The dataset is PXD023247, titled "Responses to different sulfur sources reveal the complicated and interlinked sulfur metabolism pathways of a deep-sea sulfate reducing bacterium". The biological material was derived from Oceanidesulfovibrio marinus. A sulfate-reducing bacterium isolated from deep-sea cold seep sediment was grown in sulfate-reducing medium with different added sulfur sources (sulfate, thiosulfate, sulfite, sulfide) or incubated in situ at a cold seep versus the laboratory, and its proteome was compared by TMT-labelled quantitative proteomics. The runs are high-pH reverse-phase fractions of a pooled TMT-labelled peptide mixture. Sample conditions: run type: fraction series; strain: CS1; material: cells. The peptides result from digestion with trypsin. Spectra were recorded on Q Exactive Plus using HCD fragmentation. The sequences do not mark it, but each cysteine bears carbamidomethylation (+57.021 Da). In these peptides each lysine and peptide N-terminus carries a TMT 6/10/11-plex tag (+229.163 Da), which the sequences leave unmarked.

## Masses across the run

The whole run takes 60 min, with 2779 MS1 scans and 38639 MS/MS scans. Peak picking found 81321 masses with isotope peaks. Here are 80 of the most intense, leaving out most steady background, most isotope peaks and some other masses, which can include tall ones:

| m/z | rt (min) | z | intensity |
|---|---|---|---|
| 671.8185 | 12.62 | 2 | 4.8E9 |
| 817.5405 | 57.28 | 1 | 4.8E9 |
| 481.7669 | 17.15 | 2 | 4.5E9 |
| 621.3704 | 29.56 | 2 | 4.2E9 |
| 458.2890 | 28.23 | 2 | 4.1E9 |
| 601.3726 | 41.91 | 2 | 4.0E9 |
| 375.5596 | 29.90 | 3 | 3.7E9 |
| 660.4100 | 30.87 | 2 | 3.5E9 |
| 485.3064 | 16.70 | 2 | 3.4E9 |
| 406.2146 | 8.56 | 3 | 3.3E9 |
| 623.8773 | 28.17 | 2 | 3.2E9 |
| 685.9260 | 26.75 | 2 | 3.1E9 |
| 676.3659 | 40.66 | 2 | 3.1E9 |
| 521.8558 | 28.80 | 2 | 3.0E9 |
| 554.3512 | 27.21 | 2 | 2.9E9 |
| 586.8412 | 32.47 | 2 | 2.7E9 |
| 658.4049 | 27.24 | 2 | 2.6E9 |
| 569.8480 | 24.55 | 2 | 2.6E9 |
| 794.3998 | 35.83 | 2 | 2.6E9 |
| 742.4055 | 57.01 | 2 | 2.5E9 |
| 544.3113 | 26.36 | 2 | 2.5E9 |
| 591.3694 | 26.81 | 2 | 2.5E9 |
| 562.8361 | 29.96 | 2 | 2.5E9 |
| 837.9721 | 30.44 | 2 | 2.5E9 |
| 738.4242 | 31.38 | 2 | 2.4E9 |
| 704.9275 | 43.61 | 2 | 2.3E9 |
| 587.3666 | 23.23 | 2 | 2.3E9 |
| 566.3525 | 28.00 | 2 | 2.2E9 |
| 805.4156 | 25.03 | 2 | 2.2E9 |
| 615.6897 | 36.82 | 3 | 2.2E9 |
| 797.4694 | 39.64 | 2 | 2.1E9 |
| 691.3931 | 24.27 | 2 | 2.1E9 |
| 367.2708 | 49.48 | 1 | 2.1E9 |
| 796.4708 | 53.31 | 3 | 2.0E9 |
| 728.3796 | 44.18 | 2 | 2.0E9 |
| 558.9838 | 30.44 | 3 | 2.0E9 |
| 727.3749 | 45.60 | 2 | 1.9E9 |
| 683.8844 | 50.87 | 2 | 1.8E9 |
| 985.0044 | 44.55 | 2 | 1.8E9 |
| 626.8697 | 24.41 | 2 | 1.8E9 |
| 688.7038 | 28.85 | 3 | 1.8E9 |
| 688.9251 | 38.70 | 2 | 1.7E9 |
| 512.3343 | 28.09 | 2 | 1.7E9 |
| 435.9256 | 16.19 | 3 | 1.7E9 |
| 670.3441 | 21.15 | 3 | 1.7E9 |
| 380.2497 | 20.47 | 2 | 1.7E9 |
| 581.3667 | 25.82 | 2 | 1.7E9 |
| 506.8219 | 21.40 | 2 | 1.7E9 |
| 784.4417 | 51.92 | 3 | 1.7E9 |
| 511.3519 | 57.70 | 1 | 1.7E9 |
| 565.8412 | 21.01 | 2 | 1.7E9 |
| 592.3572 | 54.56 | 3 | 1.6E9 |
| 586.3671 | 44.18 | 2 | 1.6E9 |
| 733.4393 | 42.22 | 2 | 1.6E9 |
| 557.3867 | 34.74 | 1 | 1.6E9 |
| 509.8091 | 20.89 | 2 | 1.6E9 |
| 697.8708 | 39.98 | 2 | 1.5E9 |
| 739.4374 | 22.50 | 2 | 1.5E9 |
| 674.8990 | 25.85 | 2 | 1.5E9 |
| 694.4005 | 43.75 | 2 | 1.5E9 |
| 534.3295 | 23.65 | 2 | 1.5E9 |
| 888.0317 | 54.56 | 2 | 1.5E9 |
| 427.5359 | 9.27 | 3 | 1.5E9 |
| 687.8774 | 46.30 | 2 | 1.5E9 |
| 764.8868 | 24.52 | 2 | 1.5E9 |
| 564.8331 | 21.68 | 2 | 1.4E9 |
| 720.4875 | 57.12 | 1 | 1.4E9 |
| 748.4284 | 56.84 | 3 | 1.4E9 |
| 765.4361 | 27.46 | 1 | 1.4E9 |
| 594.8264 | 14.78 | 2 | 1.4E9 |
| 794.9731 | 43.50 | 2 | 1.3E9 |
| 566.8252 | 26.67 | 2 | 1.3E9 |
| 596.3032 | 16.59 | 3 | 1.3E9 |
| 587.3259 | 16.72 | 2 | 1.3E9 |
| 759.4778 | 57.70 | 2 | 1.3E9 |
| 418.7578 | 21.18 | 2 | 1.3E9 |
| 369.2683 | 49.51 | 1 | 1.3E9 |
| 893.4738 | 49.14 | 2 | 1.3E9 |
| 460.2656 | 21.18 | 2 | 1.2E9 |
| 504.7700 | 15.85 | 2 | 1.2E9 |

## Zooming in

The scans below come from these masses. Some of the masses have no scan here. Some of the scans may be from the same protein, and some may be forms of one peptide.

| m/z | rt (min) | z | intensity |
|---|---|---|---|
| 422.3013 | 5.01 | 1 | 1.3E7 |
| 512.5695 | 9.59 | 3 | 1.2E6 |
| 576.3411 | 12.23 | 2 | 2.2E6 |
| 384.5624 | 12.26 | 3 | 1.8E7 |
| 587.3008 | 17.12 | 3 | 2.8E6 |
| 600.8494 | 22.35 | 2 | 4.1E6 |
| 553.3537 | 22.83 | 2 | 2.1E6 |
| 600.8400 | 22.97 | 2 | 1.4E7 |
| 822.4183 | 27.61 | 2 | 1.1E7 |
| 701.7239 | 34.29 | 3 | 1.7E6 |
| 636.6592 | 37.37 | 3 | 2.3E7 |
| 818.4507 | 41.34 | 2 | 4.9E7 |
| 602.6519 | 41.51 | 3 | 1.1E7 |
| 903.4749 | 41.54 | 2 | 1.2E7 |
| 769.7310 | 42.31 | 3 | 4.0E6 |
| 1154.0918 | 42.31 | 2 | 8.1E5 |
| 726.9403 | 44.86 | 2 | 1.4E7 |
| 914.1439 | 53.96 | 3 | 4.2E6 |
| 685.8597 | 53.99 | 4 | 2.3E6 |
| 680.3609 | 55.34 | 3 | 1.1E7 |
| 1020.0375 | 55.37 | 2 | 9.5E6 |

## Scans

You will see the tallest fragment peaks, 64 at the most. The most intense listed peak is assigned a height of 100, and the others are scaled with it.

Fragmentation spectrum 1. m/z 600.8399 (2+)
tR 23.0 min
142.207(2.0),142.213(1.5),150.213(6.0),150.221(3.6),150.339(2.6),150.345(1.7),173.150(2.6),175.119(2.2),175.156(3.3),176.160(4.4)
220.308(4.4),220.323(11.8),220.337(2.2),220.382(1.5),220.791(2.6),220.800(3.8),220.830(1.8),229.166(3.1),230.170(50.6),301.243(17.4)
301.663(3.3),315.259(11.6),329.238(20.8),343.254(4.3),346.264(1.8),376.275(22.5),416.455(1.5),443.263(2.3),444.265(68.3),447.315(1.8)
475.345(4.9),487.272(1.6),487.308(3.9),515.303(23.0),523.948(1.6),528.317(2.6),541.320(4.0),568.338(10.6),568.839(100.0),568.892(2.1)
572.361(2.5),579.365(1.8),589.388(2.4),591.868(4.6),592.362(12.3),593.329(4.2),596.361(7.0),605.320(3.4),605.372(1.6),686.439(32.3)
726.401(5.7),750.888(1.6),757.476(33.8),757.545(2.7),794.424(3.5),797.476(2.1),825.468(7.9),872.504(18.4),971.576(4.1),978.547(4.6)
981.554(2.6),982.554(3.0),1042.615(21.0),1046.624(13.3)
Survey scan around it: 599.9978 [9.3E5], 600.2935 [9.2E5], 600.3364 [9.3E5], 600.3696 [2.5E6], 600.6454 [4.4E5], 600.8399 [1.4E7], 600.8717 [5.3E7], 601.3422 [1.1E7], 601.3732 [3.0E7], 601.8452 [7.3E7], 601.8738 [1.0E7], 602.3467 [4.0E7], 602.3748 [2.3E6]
Possible sequences: unknown
Several fragments fit a peptide of similar m/z: VDAPNVK, 2+, precursor 600.87. Ions: 376.275: y1, 444.265: b2, 475.345: y2, 515.303: b3, 589.388: y3, 686.439: y4, 726.401: b5, 757.476: y5, 825.468: b6, 872.504: y6

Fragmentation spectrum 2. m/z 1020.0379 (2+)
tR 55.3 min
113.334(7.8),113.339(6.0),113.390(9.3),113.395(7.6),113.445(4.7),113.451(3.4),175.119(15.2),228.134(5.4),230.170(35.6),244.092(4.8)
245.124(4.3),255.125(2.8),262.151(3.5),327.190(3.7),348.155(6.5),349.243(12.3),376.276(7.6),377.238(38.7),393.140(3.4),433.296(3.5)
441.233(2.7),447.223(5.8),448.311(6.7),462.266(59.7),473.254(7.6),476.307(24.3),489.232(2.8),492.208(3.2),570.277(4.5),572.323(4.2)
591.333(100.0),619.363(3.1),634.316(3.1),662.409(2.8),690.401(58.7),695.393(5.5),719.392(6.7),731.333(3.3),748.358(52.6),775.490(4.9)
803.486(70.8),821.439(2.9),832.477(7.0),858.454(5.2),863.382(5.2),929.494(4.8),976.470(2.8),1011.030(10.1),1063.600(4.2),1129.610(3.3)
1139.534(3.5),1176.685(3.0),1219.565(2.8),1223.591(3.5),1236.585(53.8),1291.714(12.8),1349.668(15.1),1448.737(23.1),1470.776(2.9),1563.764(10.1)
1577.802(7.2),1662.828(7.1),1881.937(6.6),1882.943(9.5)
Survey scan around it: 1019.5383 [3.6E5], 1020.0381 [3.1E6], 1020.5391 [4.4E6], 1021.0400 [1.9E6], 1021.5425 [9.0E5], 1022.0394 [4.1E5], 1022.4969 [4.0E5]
Possible sequences:
* FVDVLPYLDNGDSLSR	firm, 99%
From: L-glutamate gamma-semialdehyde dehydrogenase (pruA, A0A6P1ZER8)
Ions assigned: 591.333: b3, 803.486: b5, 462.266: y4, 690.401: b4, 1236.585: y11, 748.358: y7, 377.238: b1, 230.170: whole tag, 476.307: b2, 1448.737: y13, 175.119: y1, 1349.668: y12, 1291.714: b9, 349.243: a1, 1011.030: p-H2O++, 1563.764: y14, 1577.802: b12, 1662.828: y15, 448.311: a2, 863.382: y8, 775.490: a5, 245.124: y2-NH3, 1063.600: b7, 1139.534: y10, 262.151: y2, 731.333: y7-NH3, 634.316: y6, 1176.685: b8, 1219.565: y11-NH3, 662.409: a4, 976.470: y9, 489.232: internal PYLD

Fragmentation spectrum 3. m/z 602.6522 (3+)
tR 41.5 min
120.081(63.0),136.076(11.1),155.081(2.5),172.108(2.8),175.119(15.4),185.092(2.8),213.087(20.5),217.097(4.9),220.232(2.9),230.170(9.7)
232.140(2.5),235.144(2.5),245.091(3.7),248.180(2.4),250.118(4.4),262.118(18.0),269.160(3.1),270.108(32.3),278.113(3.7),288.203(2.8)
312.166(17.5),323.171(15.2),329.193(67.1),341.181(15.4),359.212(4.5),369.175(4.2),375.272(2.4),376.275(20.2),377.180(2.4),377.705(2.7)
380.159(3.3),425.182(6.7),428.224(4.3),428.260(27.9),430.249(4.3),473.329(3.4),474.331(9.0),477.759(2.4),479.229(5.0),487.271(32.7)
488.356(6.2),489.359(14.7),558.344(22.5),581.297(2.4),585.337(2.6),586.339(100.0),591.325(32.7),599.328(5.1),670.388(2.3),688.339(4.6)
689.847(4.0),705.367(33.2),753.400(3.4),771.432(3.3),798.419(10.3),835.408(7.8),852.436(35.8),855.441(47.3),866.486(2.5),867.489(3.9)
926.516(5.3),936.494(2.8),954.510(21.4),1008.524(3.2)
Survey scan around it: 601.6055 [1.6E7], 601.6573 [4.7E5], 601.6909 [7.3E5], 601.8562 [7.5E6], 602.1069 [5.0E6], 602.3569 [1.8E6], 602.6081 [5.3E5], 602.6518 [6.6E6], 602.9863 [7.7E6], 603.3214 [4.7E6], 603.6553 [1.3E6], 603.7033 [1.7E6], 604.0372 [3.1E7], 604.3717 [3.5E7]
Possible sequences:
* EAGVPDGVFNYVPGR	firm, 99%
From: L-glutamate gamma-semialdehyde dehydrogenase (pruA, A0A6P1ZER8)
Ions assigned: 586.339: b4, 329.193: y3, 120.081: immonium F, 855.441: b7, 852.436: y7, 705.367: y6, 487.271: b3, 591.325: y5, 270.108: internal PDG, 428.260: y4, 558.344: a4, 954.510: b8, 213.087: internal PD, 262.118: internal FN, 312.166: y3-NH3, 175.119: y1, 136.076: immonium Y, 798.419: b6, 230.170: whole tag, 835.408: y7-NH3, 425.182: internal FNY, 926.516: a8, 688.339: y6-NH3, 359.212: b1, 250.118: internal NY-CO, 430.249: b2, 369.175: internal GVPD, 278.113: internal NY, 1008.524: y9, 185.092: internal PD-CO, 936.494: b8-H2O, 155.081: internal PG, 232.140: y2, 377.180: internal NYV

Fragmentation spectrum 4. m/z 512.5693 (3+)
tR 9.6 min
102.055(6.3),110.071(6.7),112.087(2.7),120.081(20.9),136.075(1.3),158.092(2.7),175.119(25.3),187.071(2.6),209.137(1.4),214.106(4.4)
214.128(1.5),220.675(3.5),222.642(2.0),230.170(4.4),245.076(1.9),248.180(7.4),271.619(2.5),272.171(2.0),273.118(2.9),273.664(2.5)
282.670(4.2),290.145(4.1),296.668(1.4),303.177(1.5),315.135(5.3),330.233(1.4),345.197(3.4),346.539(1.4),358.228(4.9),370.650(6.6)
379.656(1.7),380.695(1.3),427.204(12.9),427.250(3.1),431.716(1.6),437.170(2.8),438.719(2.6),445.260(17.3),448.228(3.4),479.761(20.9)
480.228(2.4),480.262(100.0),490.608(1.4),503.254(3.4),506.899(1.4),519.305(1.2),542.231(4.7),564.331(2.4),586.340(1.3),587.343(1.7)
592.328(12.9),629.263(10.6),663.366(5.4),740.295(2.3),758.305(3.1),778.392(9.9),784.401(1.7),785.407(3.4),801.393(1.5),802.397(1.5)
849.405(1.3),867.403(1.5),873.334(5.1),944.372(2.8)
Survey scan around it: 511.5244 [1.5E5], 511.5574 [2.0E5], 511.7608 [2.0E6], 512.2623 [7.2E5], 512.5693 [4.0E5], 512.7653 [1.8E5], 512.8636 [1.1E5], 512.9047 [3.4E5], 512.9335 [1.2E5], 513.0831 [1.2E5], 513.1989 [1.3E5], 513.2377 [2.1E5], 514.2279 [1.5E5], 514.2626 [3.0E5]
Possible sequences:
* QSFADESDHDR	firm, 99%
From: L-glutamate gamma-semialdehyde dehydrogenase (pruA, A0A6P1ZER8)
Ions assigned: 175.119: y1, 120.081: immonium F, 445.260: b2, 592.328: b3, 427.204: y3, 629.263: y5, 778.392: b5, 110.071: immonium H, 370.650: y6-H2O++, 102.055: immonium E, 663.366: b4, 315.135: y5++, 873.334: y7, 358.228: b1, 542.231: y4, 230.170: whole tag, 214.106: y3++, 290.145: y2, 427.250: b2-H2O, 758.305: y6, 273.118: y2-NH3, 437.170: y7++, 944.372: y8, 112.087: immonium R-NH3, 158.092: y1-NH3, 187.071: internal AD, 271.619: y4++, 564.331: a3, 740.295: y6-H2O, 245.076: internal DE, 379.656: y6++, 330.233: a1

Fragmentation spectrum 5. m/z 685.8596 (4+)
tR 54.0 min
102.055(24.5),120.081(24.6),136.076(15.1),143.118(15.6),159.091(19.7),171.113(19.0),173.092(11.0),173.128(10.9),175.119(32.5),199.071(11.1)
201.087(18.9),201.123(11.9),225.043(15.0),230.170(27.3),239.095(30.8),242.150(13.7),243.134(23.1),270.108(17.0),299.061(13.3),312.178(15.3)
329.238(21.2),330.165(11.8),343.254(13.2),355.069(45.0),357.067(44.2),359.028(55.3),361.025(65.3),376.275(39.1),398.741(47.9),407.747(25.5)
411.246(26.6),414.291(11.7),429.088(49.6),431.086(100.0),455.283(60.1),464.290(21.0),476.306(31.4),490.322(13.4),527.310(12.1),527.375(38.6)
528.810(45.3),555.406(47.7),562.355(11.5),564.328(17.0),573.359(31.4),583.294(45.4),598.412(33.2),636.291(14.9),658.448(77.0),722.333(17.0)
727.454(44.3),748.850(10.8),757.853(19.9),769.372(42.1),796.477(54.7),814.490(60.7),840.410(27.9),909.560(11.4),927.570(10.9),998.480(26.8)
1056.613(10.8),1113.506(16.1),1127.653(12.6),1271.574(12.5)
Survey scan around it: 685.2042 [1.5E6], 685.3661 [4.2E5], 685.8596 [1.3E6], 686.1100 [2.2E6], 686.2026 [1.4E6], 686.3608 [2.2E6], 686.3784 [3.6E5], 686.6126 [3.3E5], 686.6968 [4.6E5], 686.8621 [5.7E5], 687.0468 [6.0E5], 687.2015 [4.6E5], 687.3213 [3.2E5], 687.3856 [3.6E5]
Possible sequences:
* ALIAESLEAVAATGTDGTAWGDVHR	firm, 98%
From: Penicillin acylase family protein (E8L03_04975, A0ABX6NDS6)
Ions assigned: 814.490: b6, 796.477: b6-H2O, 583.294: y5, 727.454: b5, 769.372: y6, 527.375: b3, 598.412: b4, 175.119: y1, 840.410: y7, 230.170: whole tag, 998.480: y9, 411.246: y3, 102.055: immonium E, 757.853: y15++, 159.091: immonium W, 722.333: y14++, 1113.506: y10, 312.178: y2, 636.291: y12++, 242.150: internal AVA, 1127.653: b9, 1271.574: y12, 330.165: internal ESL, 414.291: b2, 909.560: b7-H2O, 927.570: b7, 1056.613: b8, 748.850: y15-H2O++

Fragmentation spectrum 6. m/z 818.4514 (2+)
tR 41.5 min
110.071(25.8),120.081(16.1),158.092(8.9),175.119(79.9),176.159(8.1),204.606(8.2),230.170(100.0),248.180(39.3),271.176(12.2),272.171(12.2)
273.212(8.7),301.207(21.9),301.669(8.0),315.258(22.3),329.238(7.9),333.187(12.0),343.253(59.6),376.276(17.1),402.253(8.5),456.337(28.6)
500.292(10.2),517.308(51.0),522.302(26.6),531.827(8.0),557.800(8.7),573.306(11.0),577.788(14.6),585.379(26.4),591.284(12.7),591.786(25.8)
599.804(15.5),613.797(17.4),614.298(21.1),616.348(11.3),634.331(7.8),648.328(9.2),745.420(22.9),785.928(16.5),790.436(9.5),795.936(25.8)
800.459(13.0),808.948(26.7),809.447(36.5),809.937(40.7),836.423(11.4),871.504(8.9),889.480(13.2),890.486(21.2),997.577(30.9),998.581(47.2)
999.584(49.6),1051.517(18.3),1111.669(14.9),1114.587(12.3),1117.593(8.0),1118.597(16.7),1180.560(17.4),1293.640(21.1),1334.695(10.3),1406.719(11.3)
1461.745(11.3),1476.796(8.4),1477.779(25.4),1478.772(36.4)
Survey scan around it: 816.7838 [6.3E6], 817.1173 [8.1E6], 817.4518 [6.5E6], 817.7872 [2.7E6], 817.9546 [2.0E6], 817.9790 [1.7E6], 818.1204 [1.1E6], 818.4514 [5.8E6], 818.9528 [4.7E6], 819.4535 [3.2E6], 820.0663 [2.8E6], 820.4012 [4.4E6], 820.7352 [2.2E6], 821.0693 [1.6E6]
Possible sequences:
* LLENTANESFLR	firm, 99%
From: L-glutamate gamma-semialdehyde dehydrogenase (pruA, A0A6P1ZER8)
Ions assigned: 230.170: whole tag, 175.119: y1, 343.253: b1, 809.937: p-NH3++, 809.447: p-H2O++, 456.337: b2, 522.302: y4, 585.379: b3, 315.258: a1, 1293.640: y11, 1051.517: y9, 1180.560: y10, 120.081: immonium F, 1114.587: b8, 271.176: y2-NH3, 836.423: y7, 871.504: b6, 158.092: y1-NH3

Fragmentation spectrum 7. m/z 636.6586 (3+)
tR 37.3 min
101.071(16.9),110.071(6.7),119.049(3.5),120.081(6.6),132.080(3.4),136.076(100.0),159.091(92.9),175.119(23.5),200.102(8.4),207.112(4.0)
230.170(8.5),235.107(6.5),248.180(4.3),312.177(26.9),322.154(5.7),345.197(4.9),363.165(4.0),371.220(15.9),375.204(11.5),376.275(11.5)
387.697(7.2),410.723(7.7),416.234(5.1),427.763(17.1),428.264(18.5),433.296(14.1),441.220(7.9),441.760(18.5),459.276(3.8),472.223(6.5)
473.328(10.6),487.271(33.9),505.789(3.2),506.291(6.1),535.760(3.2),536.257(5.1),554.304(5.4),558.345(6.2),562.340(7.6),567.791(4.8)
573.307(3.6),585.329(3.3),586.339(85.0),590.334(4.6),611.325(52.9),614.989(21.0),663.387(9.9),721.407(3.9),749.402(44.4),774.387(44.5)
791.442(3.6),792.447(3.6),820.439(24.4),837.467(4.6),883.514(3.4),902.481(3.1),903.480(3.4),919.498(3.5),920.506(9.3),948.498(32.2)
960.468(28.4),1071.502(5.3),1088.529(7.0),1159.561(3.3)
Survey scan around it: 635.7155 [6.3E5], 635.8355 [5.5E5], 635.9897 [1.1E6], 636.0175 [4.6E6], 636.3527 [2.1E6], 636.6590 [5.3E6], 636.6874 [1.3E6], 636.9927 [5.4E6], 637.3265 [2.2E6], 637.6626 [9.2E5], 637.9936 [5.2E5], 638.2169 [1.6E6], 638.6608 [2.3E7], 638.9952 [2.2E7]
Possible sequences:
* DAAVYAQWYGLEHR	firm, 99%
From: N-acetyl-gamma-glutamyl-phosphate reductase (argC, A0A6P1ZKI7)
Ions assigned: 136.076: immonium Y, 159.091: immonium W, 586.339: b4, 611.325: y5, 774.387: y6, 749.402: b5, 487.271: b3, 948.498: b7, 960.468: y7, 312.177: y2, 820.439: b6, 175.119: y1, 101.071: immonium Q, 920.506: a7, 230.170: whole tag, 200.102: internal AQ, 441.220: y3, 387.697: y6++, 1088.529: y8, 110.071: immonium H, 235.107: internal YA, 472.223: y7-NH3++, 558.345: a4, 554.304: y4, 1071.502: y8-NH3, 536.257: y8-NH3++, 416.234: b2, 345.197: b1, 363.165: internal YAQ, 207.112: internal YA-CO, 721.407: a5, 459.276: a3, 792.447: a6, 1159.561: y9, 535.760: y8-H2O++

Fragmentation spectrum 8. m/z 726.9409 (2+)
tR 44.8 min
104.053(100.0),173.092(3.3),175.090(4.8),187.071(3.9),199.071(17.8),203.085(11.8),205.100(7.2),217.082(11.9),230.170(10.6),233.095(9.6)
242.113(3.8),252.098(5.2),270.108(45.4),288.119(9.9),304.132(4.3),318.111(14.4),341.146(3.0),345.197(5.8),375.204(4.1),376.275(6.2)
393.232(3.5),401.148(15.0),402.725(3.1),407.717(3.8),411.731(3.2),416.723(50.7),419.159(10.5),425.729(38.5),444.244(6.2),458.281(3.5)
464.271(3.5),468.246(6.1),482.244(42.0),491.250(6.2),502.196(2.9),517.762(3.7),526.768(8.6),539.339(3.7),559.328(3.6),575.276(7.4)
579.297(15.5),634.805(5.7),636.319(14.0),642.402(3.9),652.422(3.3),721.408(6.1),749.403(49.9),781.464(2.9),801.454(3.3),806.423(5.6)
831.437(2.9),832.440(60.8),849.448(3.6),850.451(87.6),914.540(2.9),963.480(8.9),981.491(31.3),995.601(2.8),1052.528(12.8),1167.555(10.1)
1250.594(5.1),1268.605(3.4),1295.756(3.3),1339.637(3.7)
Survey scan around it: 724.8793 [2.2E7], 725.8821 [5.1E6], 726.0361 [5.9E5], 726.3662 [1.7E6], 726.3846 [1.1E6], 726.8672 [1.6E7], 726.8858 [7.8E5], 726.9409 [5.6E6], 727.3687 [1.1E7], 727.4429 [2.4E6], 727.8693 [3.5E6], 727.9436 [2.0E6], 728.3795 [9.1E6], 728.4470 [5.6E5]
Possible sequences:
* DITIELYK	good, 90%
From: L-glutamate gamma-semialdehyde dehydrogenase (pruA, A0A6P1ZER8)
Ions assigned: 230.170: whole tag, 376.275: y1, 345.197: b1, 539.339: y2, 559.328: b3, 458.281: b2, 801.454: b5, 652.422: y3, 781.464: y4, 914.540: b6, 995.601: y6

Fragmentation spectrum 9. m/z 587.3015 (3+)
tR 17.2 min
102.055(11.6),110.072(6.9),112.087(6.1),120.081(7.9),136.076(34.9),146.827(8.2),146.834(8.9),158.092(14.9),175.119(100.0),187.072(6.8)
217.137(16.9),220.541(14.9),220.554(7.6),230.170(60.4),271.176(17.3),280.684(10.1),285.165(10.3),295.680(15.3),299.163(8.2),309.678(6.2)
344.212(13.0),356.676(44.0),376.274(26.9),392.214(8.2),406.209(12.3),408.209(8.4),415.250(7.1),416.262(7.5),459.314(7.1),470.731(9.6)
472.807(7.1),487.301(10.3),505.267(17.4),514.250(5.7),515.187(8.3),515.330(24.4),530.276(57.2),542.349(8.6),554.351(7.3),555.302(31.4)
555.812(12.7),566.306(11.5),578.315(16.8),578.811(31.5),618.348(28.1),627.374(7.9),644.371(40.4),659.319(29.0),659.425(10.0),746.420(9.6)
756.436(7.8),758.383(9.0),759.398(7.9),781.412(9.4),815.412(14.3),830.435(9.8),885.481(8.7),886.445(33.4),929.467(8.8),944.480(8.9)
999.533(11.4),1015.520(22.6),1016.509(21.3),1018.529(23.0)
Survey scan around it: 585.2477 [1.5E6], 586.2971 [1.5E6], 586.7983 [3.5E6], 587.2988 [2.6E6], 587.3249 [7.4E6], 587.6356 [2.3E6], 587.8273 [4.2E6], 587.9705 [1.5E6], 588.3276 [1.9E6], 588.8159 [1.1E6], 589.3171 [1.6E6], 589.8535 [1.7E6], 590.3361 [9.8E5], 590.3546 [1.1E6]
Possible sequences:
* ETHDVESM[Oxidation]VALQR	firm, 99%
From: Penicillin acylase family protein (E8L03_04975, A0ABX6NDS6)
Ions assigned: 175.119: y1, 230.170: whole tag, 356.676: b4++, 158.092: y1-NH3, 406.209: b5++, 102.055: immonium E, 487.301: y4, 285.165: y2-H2O, 470.731: b6++, 885.481: y8-CH4SO, 299.163: b3++, 756.436: y7-CH4SO, 416.262: y3, 110.072: immonium H, 112.087: immonium R-NH3, 514.250: b7++
Likely also present: NADEVGAIR, 2+, precursor 587.32. Ions: 415.250: b2, 515.330: y5, 530.276: b3, 644.371: y6, 659.319: b4, 758.383: b5, 759.398: y7, 815.412: b6, 830.435: y8, 886.445: b7, 999.533: b8

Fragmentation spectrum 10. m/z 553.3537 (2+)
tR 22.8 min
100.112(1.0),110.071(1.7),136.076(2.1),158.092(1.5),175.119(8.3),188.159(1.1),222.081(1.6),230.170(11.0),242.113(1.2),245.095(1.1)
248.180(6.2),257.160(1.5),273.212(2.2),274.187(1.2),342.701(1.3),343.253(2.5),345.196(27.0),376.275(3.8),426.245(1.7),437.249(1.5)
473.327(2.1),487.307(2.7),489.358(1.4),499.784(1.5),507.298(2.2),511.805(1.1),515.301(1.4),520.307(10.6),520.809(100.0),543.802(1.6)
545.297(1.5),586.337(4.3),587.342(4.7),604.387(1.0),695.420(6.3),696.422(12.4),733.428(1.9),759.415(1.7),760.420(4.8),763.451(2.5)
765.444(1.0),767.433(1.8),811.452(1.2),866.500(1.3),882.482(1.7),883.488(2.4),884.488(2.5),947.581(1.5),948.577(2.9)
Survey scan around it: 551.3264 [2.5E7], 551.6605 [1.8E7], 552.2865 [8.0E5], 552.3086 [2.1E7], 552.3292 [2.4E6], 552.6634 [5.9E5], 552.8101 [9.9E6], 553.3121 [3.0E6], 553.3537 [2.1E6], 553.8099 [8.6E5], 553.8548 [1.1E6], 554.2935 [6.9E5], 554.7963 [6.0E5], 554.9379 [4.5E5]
Possible sequences: unidentified

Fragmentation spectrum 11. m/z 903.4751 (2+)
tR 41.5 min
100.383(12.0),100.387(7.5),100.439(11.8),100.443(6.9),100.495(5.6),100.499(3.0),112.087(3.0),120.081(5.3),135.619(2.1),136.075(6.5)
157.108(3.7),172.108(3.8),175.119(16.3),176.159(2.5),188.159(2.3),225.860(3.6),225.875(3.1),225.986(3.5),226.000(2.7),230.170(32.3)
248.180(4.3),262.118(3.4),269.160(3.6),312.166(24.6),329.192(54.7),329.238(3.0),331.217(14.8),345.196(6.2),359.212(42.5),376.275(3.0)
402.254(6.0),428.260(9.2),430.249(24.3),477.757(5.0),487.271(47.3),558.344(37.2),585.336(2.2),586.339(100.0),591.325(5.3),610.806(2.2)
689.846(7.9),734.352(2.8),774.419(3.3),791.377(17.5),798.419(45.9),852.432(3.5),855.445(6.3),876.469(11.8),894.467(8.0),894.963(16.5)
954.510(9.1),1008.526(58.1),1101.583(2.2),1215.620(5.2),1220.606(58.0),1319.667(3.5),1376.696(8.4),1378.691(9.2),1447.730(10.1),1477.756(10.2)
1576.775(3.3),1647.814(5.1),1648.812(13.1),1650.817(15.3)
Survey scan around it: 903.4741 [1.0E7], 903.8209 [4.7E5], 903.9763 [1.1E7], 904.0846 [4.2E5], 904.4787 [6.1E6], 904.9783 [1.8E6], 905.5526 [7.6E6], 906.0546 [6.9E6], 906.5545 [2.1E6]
The same neutral mass as scan 3, at another charge and at about the same time. Shared peaks include scan 3's b7, b8, y1, y3, y4, y5, y7 and y9.
Possible sequences:
* EAGVPDGVFNYVPGR	firm, 99%
From: L-glutamate gamma-semialdehyde dehydrogenase (pruA, A0A6P1ZER8)
Ions assigned: 586.339: b4, 1008.526: y9, 1220.606: y11, 329.192: y3, 487.271: b3, 798.419: b6, 359.212: b1, 558.344: a4, 230.170: whole tag, 312.166: y3-NH3, 430.249: b2, 894.963: p-NH3++, 175.119: y1, 331.217: a1, 1477.756: b12, 1447.730: y14, 428.260: y4, 1378.691: b11, 954.510: b8, 1376.696: y13, 894.467: p-H2O++, 136.075: immonium Y, 855.445: b7, 402.254: a2, 120.081: immonium F, 591.325: y5, 1215.620: b10, 157.108: y1-H2O, 852.432: y7, 1319.667: y12, 262.118: internal FN, 112.087: immonium R-NH3, 1101.583: b9, 610.806: y11++

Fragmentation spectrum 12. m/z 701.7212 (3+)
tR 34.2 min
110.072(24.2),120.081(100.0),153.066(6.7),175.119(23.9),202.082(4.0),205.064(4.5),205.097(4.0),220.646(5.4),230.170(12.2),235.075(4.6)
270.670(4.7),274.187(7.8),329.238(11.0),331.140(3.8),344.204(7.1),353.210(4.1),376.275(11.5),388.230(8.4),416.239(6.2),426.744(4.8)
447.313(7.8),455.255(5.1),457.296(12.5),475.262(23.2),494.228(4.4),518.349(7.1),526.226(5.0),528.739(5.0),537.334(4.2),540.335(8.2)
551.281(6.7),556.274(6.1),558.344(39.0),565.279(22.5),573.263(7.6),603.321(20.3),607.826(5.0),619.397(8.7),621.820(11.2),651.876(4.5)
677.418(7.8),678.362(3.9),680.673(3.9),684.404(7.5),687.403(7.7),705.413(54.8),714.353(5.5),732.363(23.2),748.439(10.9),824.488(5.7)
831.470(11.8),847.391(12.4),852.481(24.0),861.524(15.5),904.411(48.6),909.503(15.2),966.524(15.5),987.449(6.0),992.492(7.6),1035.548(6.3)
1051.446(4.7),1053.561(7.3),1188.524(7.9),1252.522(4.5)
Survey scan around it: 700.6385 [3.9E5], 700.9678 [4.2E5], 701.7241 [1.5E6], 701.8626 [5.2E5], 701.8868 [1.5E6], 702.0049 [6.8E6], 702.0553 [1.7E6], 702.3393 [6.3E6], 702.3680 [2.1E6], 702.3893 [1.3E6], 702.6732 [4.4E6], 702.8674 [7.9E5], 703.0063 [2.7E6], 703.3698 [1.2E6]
Possible sequences:
* TGSMEVGTHIIETAAK	firm, 99%
From: L-glutamate gamma-semialdehyde dehydrogenase (pruA, A0A6P1ZER8)
Ions assigned: 110.072: immonium H, 565.279: b9++, 861.524: y6, 230.170: whole tag, 376.275: y1, 621.820: b10++, 748.439: y5, 619.397: y4, 447.313: y2, 992.492: b8, 518.349: y3, 556.274: b9-H2O++, 678.362: b11++

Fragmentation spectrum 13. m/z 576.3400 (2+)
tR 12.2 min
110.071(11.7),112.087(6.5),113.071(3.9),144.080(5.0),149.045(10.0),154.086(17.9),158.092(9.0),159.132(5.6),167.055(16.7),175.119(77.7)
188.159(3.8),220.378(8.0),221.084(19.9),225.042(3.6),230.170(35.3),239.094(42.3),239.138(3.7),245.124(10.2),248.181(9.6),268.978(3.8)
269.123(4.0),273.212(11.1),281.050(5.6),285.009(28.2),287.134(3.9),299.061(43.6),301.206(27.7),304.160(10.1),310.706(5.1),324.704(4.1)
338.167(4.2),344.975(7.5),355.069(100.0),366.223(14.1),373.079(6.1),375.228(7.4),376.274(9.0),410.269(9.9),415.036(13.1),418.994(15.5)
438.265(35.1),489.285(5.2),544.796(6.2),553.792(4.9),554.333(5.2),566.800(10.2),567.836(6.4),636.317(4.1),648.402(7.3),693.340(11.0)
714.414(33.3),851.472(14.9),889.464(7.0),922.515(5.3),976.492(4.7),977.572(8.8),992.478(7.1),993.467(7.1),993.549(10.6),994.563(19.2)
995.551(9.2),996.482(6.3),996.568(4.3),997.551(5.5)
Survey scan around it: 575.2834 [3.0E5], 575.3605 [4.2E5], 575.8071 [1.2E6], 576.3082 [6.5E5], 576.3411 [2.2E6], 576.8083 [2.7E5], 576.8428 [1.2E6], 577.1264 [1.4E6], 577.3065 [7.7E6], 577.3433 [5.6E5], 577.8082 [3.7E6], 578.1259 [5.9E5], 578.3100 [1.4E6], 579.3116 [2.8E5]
Possible sequences:
* AHPLTVER	firm, 99%
From: Penicillin acylase family protein (E8L03_04975, A0ABX6NDS6)
Ions assigned: 175.119: y1, 230.170: whole tag, 438.265: b2, 714.414: y6, 301.206: b1, 851.472: y7, 366.223: b5-H2O++, 110.071: immonium H, 273.212: a1, 304.160: y2, 410.269: a2, 158.092: y1-NH3, 375.228: b5++, 648.402: b4, 112.087: immonium R-NH3, 489.285: b7++, 324.704: b4++, 287.134: y2-NH3

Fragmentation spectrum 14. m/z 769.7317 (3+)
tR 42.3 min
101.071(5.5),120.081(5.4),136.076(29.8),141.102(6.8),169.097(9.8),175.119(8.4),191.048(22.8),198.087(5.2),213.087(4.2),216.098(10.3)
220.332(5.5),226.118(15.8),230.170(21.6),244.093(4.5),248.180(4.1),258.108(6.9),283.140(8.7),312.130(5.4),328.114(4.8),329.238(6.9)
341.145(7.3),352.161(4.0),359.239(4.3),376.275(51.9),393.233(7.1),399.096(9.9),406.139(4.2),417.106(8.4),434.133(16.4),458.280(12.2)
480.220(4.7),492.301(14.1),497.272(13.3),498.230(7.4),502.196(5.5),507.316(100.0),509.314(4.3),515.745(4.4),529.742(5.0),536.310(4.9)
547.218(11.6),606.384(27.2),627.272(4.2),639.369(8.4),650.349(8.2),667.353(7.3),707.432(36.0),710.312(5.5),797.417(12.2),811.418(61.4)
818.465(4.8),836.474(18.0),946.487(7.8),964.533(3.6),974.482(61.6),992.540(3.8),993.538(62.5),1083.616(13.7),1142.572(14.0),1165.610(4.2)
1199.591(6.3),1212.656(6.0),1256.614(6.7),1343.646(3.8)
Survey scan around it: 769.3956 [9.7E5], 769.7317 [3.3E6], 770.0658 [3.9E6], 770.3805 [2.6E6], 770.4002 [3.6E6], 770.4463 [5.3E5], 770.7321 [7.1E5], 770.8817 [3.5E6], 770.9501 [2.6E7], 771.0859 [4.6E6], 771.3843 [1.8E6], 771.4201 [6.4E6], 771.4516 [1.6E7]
Possible sequences:
* YVFGDYPAGGSQETVMK	firm, 99%
From: Penicillin acylase family protein (E8L03_04975, A0ABX6NDS6)
Ions assigned: 507.316: y2, 974.482: b6, 811.418: b5, 376.275: y1, 707.432: y4, 136.076: immonium Y, 606.384: y3, 230.170: whole tag, 836.474: y5, 226.118: internal PAG, 492.301: b2, 1142.572: b8, 216.098: internal SQ, 169.097: internal PA, 283.140: internal PAGG, 639.369: b3, 946.487: a6, 498.230: internal PAGGSQ, 667.353: y11++, 393.233: b1, 258.108: internal QE, 141.102: internal PA-CO, 1256.614: b10, 1199.591: b9, 101.071: immonium Q, 120.081: immonium F, 198.087: internal SQ-H2O, 818.465: y5-H2O, 1165.610: y9, 1343.646: b11, 964.533: y6

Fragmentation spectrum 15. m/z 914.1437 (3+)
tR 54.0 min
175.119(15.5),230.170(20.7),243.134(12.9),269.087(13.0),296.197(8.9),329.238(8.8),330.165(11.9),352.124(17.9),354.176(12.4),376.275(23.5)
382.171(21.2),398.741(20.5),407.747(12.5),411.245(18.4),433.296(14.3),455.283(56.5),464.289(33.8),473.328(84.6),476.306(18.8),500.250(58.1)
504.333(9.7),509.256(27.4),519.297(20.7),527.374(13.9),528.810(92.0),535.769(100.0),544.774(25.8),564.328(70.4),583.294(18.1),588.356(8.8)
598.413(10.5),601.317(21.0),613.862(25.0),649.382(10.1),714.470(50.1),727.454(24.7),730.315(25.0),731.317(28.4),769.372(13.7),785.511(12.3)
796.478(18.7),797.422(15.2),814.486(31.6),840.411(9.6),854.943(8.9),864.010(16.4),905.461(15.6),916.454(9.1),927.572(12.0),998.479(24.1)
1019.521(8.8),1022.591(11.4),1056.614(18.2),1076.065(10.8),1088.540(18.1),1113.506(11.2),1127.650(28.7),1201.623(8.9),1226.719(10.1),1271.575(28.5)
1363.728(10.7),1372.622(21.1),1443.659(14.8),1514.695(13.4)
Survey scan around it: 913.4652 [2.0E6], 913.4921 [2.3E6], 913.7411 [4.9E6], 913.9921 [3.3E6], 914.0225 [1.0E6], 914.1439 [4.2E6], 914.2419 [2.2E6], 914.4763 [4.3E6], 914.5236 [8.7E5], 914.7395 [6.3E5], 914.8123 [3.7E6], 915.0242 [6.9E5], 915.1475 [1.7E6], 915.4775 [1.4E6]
Same neutral mass as scan 5, at another charge and at about the same time. Recurring here: scan 5's y1, y3, y5, y6, y7, y9, y10 and y12.
Possible sequences:
* ALIAESLEAVAATGTDGTAWGDVHR	firm, 99%
From: Penicillin acylase family protein (E8L03_04975, A0ABX6NDS6)
Ions assigned: 814.486: b6, 1127.650: b9, 1271.575: y12, 727.454: b5, 998.479: y9, 1372.622: y13, 230.170: whole tag, 796.478: b6-H2O, 411.245: y3, 1056.614: b8, 583.294: y5, 175.119: y1, 1443.659: y14, 527.374: b3, 769.372: y6, 1514.695: y15, 927.572: b7, 330.165: internal ESL, 1113.506: y10, 598.413: b4, 1226.719: b10, 840.411: y7
Likely also present: STTPDGQTALLSVIDITDGNATLDGNHPLAGK, 4+, precursor 913.49. Ions: 376.275: y1, 433.296: y2, 504.333: y3, 519.297: b3, 714.470: y5, 916.454: b7, 1022.591: y8, 1088.540: b9, 1201.623: b10

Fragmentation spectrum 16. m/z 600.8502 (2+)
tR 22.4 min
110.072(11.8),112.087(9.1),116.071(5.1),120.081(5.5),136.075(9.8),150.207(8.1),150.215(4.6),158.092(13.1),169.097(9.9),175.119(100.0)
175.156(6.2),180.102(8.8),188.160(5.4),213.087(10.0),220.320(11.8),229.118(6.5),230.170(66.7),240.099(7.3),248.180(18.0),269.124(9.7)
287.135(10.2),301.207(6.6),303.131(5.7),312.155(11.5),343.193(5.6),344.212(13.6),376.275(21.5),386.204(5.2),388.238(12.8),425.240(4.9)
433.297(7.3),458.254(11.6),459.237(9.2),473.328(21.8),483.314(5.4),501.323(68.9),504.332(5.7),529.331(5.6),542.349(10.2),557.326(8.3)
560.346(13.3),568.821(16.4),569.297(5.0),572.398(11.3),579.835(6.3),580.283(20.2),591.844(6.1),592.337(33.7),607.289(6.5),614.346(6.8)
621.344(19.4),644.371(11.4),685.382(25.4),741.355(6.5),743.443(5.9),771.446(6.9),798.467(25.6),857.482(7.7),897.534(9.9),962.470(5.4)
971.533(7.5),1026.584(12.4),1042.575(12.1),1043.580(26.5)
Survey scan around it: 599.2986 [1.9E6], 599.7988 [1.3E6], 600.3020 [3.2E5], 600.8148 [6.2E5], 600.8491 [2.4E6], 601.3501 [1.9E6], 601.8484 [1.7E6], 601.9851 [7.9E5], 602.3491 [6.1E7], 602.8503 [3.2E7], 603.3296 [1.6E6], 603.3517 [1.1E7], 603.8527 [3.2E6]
Possible sequences:
* NNVGALVER	firm, 99%
From: L-glutamate gamma-semialdehyde dehydrogenase (pruA, A0A6P1ZER8)
Ions assigned: 175.119: y1, 230.170: whole tag, 592.337: p-NH3++, 798.467: b6, 685.382: b5, 344.212: b1, 158.092: y1-NH3, 1026.584: b8, 458.254: b2, 644.371: y6, 287.135: y2-NH3, 897.534: b7, 112.087: immonium R-NH3, 557.326: b3, 857.482: y8, 614.346: b4, 591.844: p-H2O++, 743.443: y7, 529.331: a3, 386.204: y3-NH3

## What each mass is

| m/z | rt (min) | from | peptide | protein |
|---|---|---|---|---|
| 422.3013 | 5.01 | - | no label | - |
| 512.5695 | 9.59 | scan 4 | QSFADESDHDR | pruA |
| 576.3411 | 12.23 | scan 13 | AHPLTVER | Penicillin acylase family protein (A0ABX6NDS6) |
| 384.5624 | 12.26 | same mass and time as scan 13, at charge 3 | AHPLTVER | Penicillin acylase family protein (A0ABX6NDS6) |
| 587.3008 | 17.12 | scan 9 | ETHDVESM[Oxidation]VALQR | Penicillin acylase family protein (A0ABX6NDS6) |
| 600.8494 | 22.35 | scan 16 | NNVGALVER | pruA |
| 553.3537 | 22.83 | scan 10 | no label | - |
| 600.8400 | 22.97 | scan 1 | no label | - |
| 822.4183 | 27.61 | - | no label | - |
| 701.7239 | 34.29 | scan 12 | TGSMEVGTHIIETAAK | pruA |
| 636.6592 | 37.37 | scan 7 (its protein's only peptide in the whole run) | DAAVYAQWYGLEHR | argC (rests on one peptide) |
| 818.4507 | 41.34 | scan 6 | LLENTANESFLR | pruA |
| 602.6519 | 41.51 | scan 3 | EAGVPDGVFNYVPGR | pruA |
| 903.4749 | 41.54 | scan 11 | EAGVPDGVFNYVPGR | pruA |
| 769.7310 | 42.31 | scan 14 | YVFGDYPAGGSQETVMK | Penicillin acylase family protein (A0ABX6NDS6) |
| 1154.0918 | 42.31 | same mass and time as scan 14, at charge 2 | YVFGDYPAGGSQETVMK | Penicillin acylase family protein (A0ABX6NDS6) |
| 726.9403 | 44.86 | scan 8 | DITIELYK | pruA |
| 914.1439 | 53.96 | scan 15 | ALIAESLEAVAATGTDGTAWGDVHR | Penicillin acylase family protein (A0ABX6NDS6) |
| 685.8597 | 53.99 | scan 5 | ALIAESLEAVAATGTDGTAWGDVHR | Penicillin acylase family protein (A0ABX6NDS6) |
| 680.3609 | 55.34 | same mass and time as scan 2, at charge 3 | FVDVLPYLDNGDSLSR | pruA |
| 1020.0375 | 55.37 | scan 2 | FVDVLPYLDNGDSLSR | pruA |

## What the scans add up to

- Scans 2, 3, 4, 6, 8, 11, 12 and 16: 7 peptides of L-glutamate gamma-semialdehyde dehydrogenase (pruA, A0A6P1ZER8). These scans cover residues 55-70, 250-257, 423-445, 691-705, 725-740 and 945-953 of its 1002 residues.
- Scans 5, 9, 13, 14 and 15: 4 peptides of Penicillin acylase family protein (E8L03_04975, A0ABX6NDS6). These scans cover residues 510-522, 623-647, 664-680 and 682-689 of its 763 residues.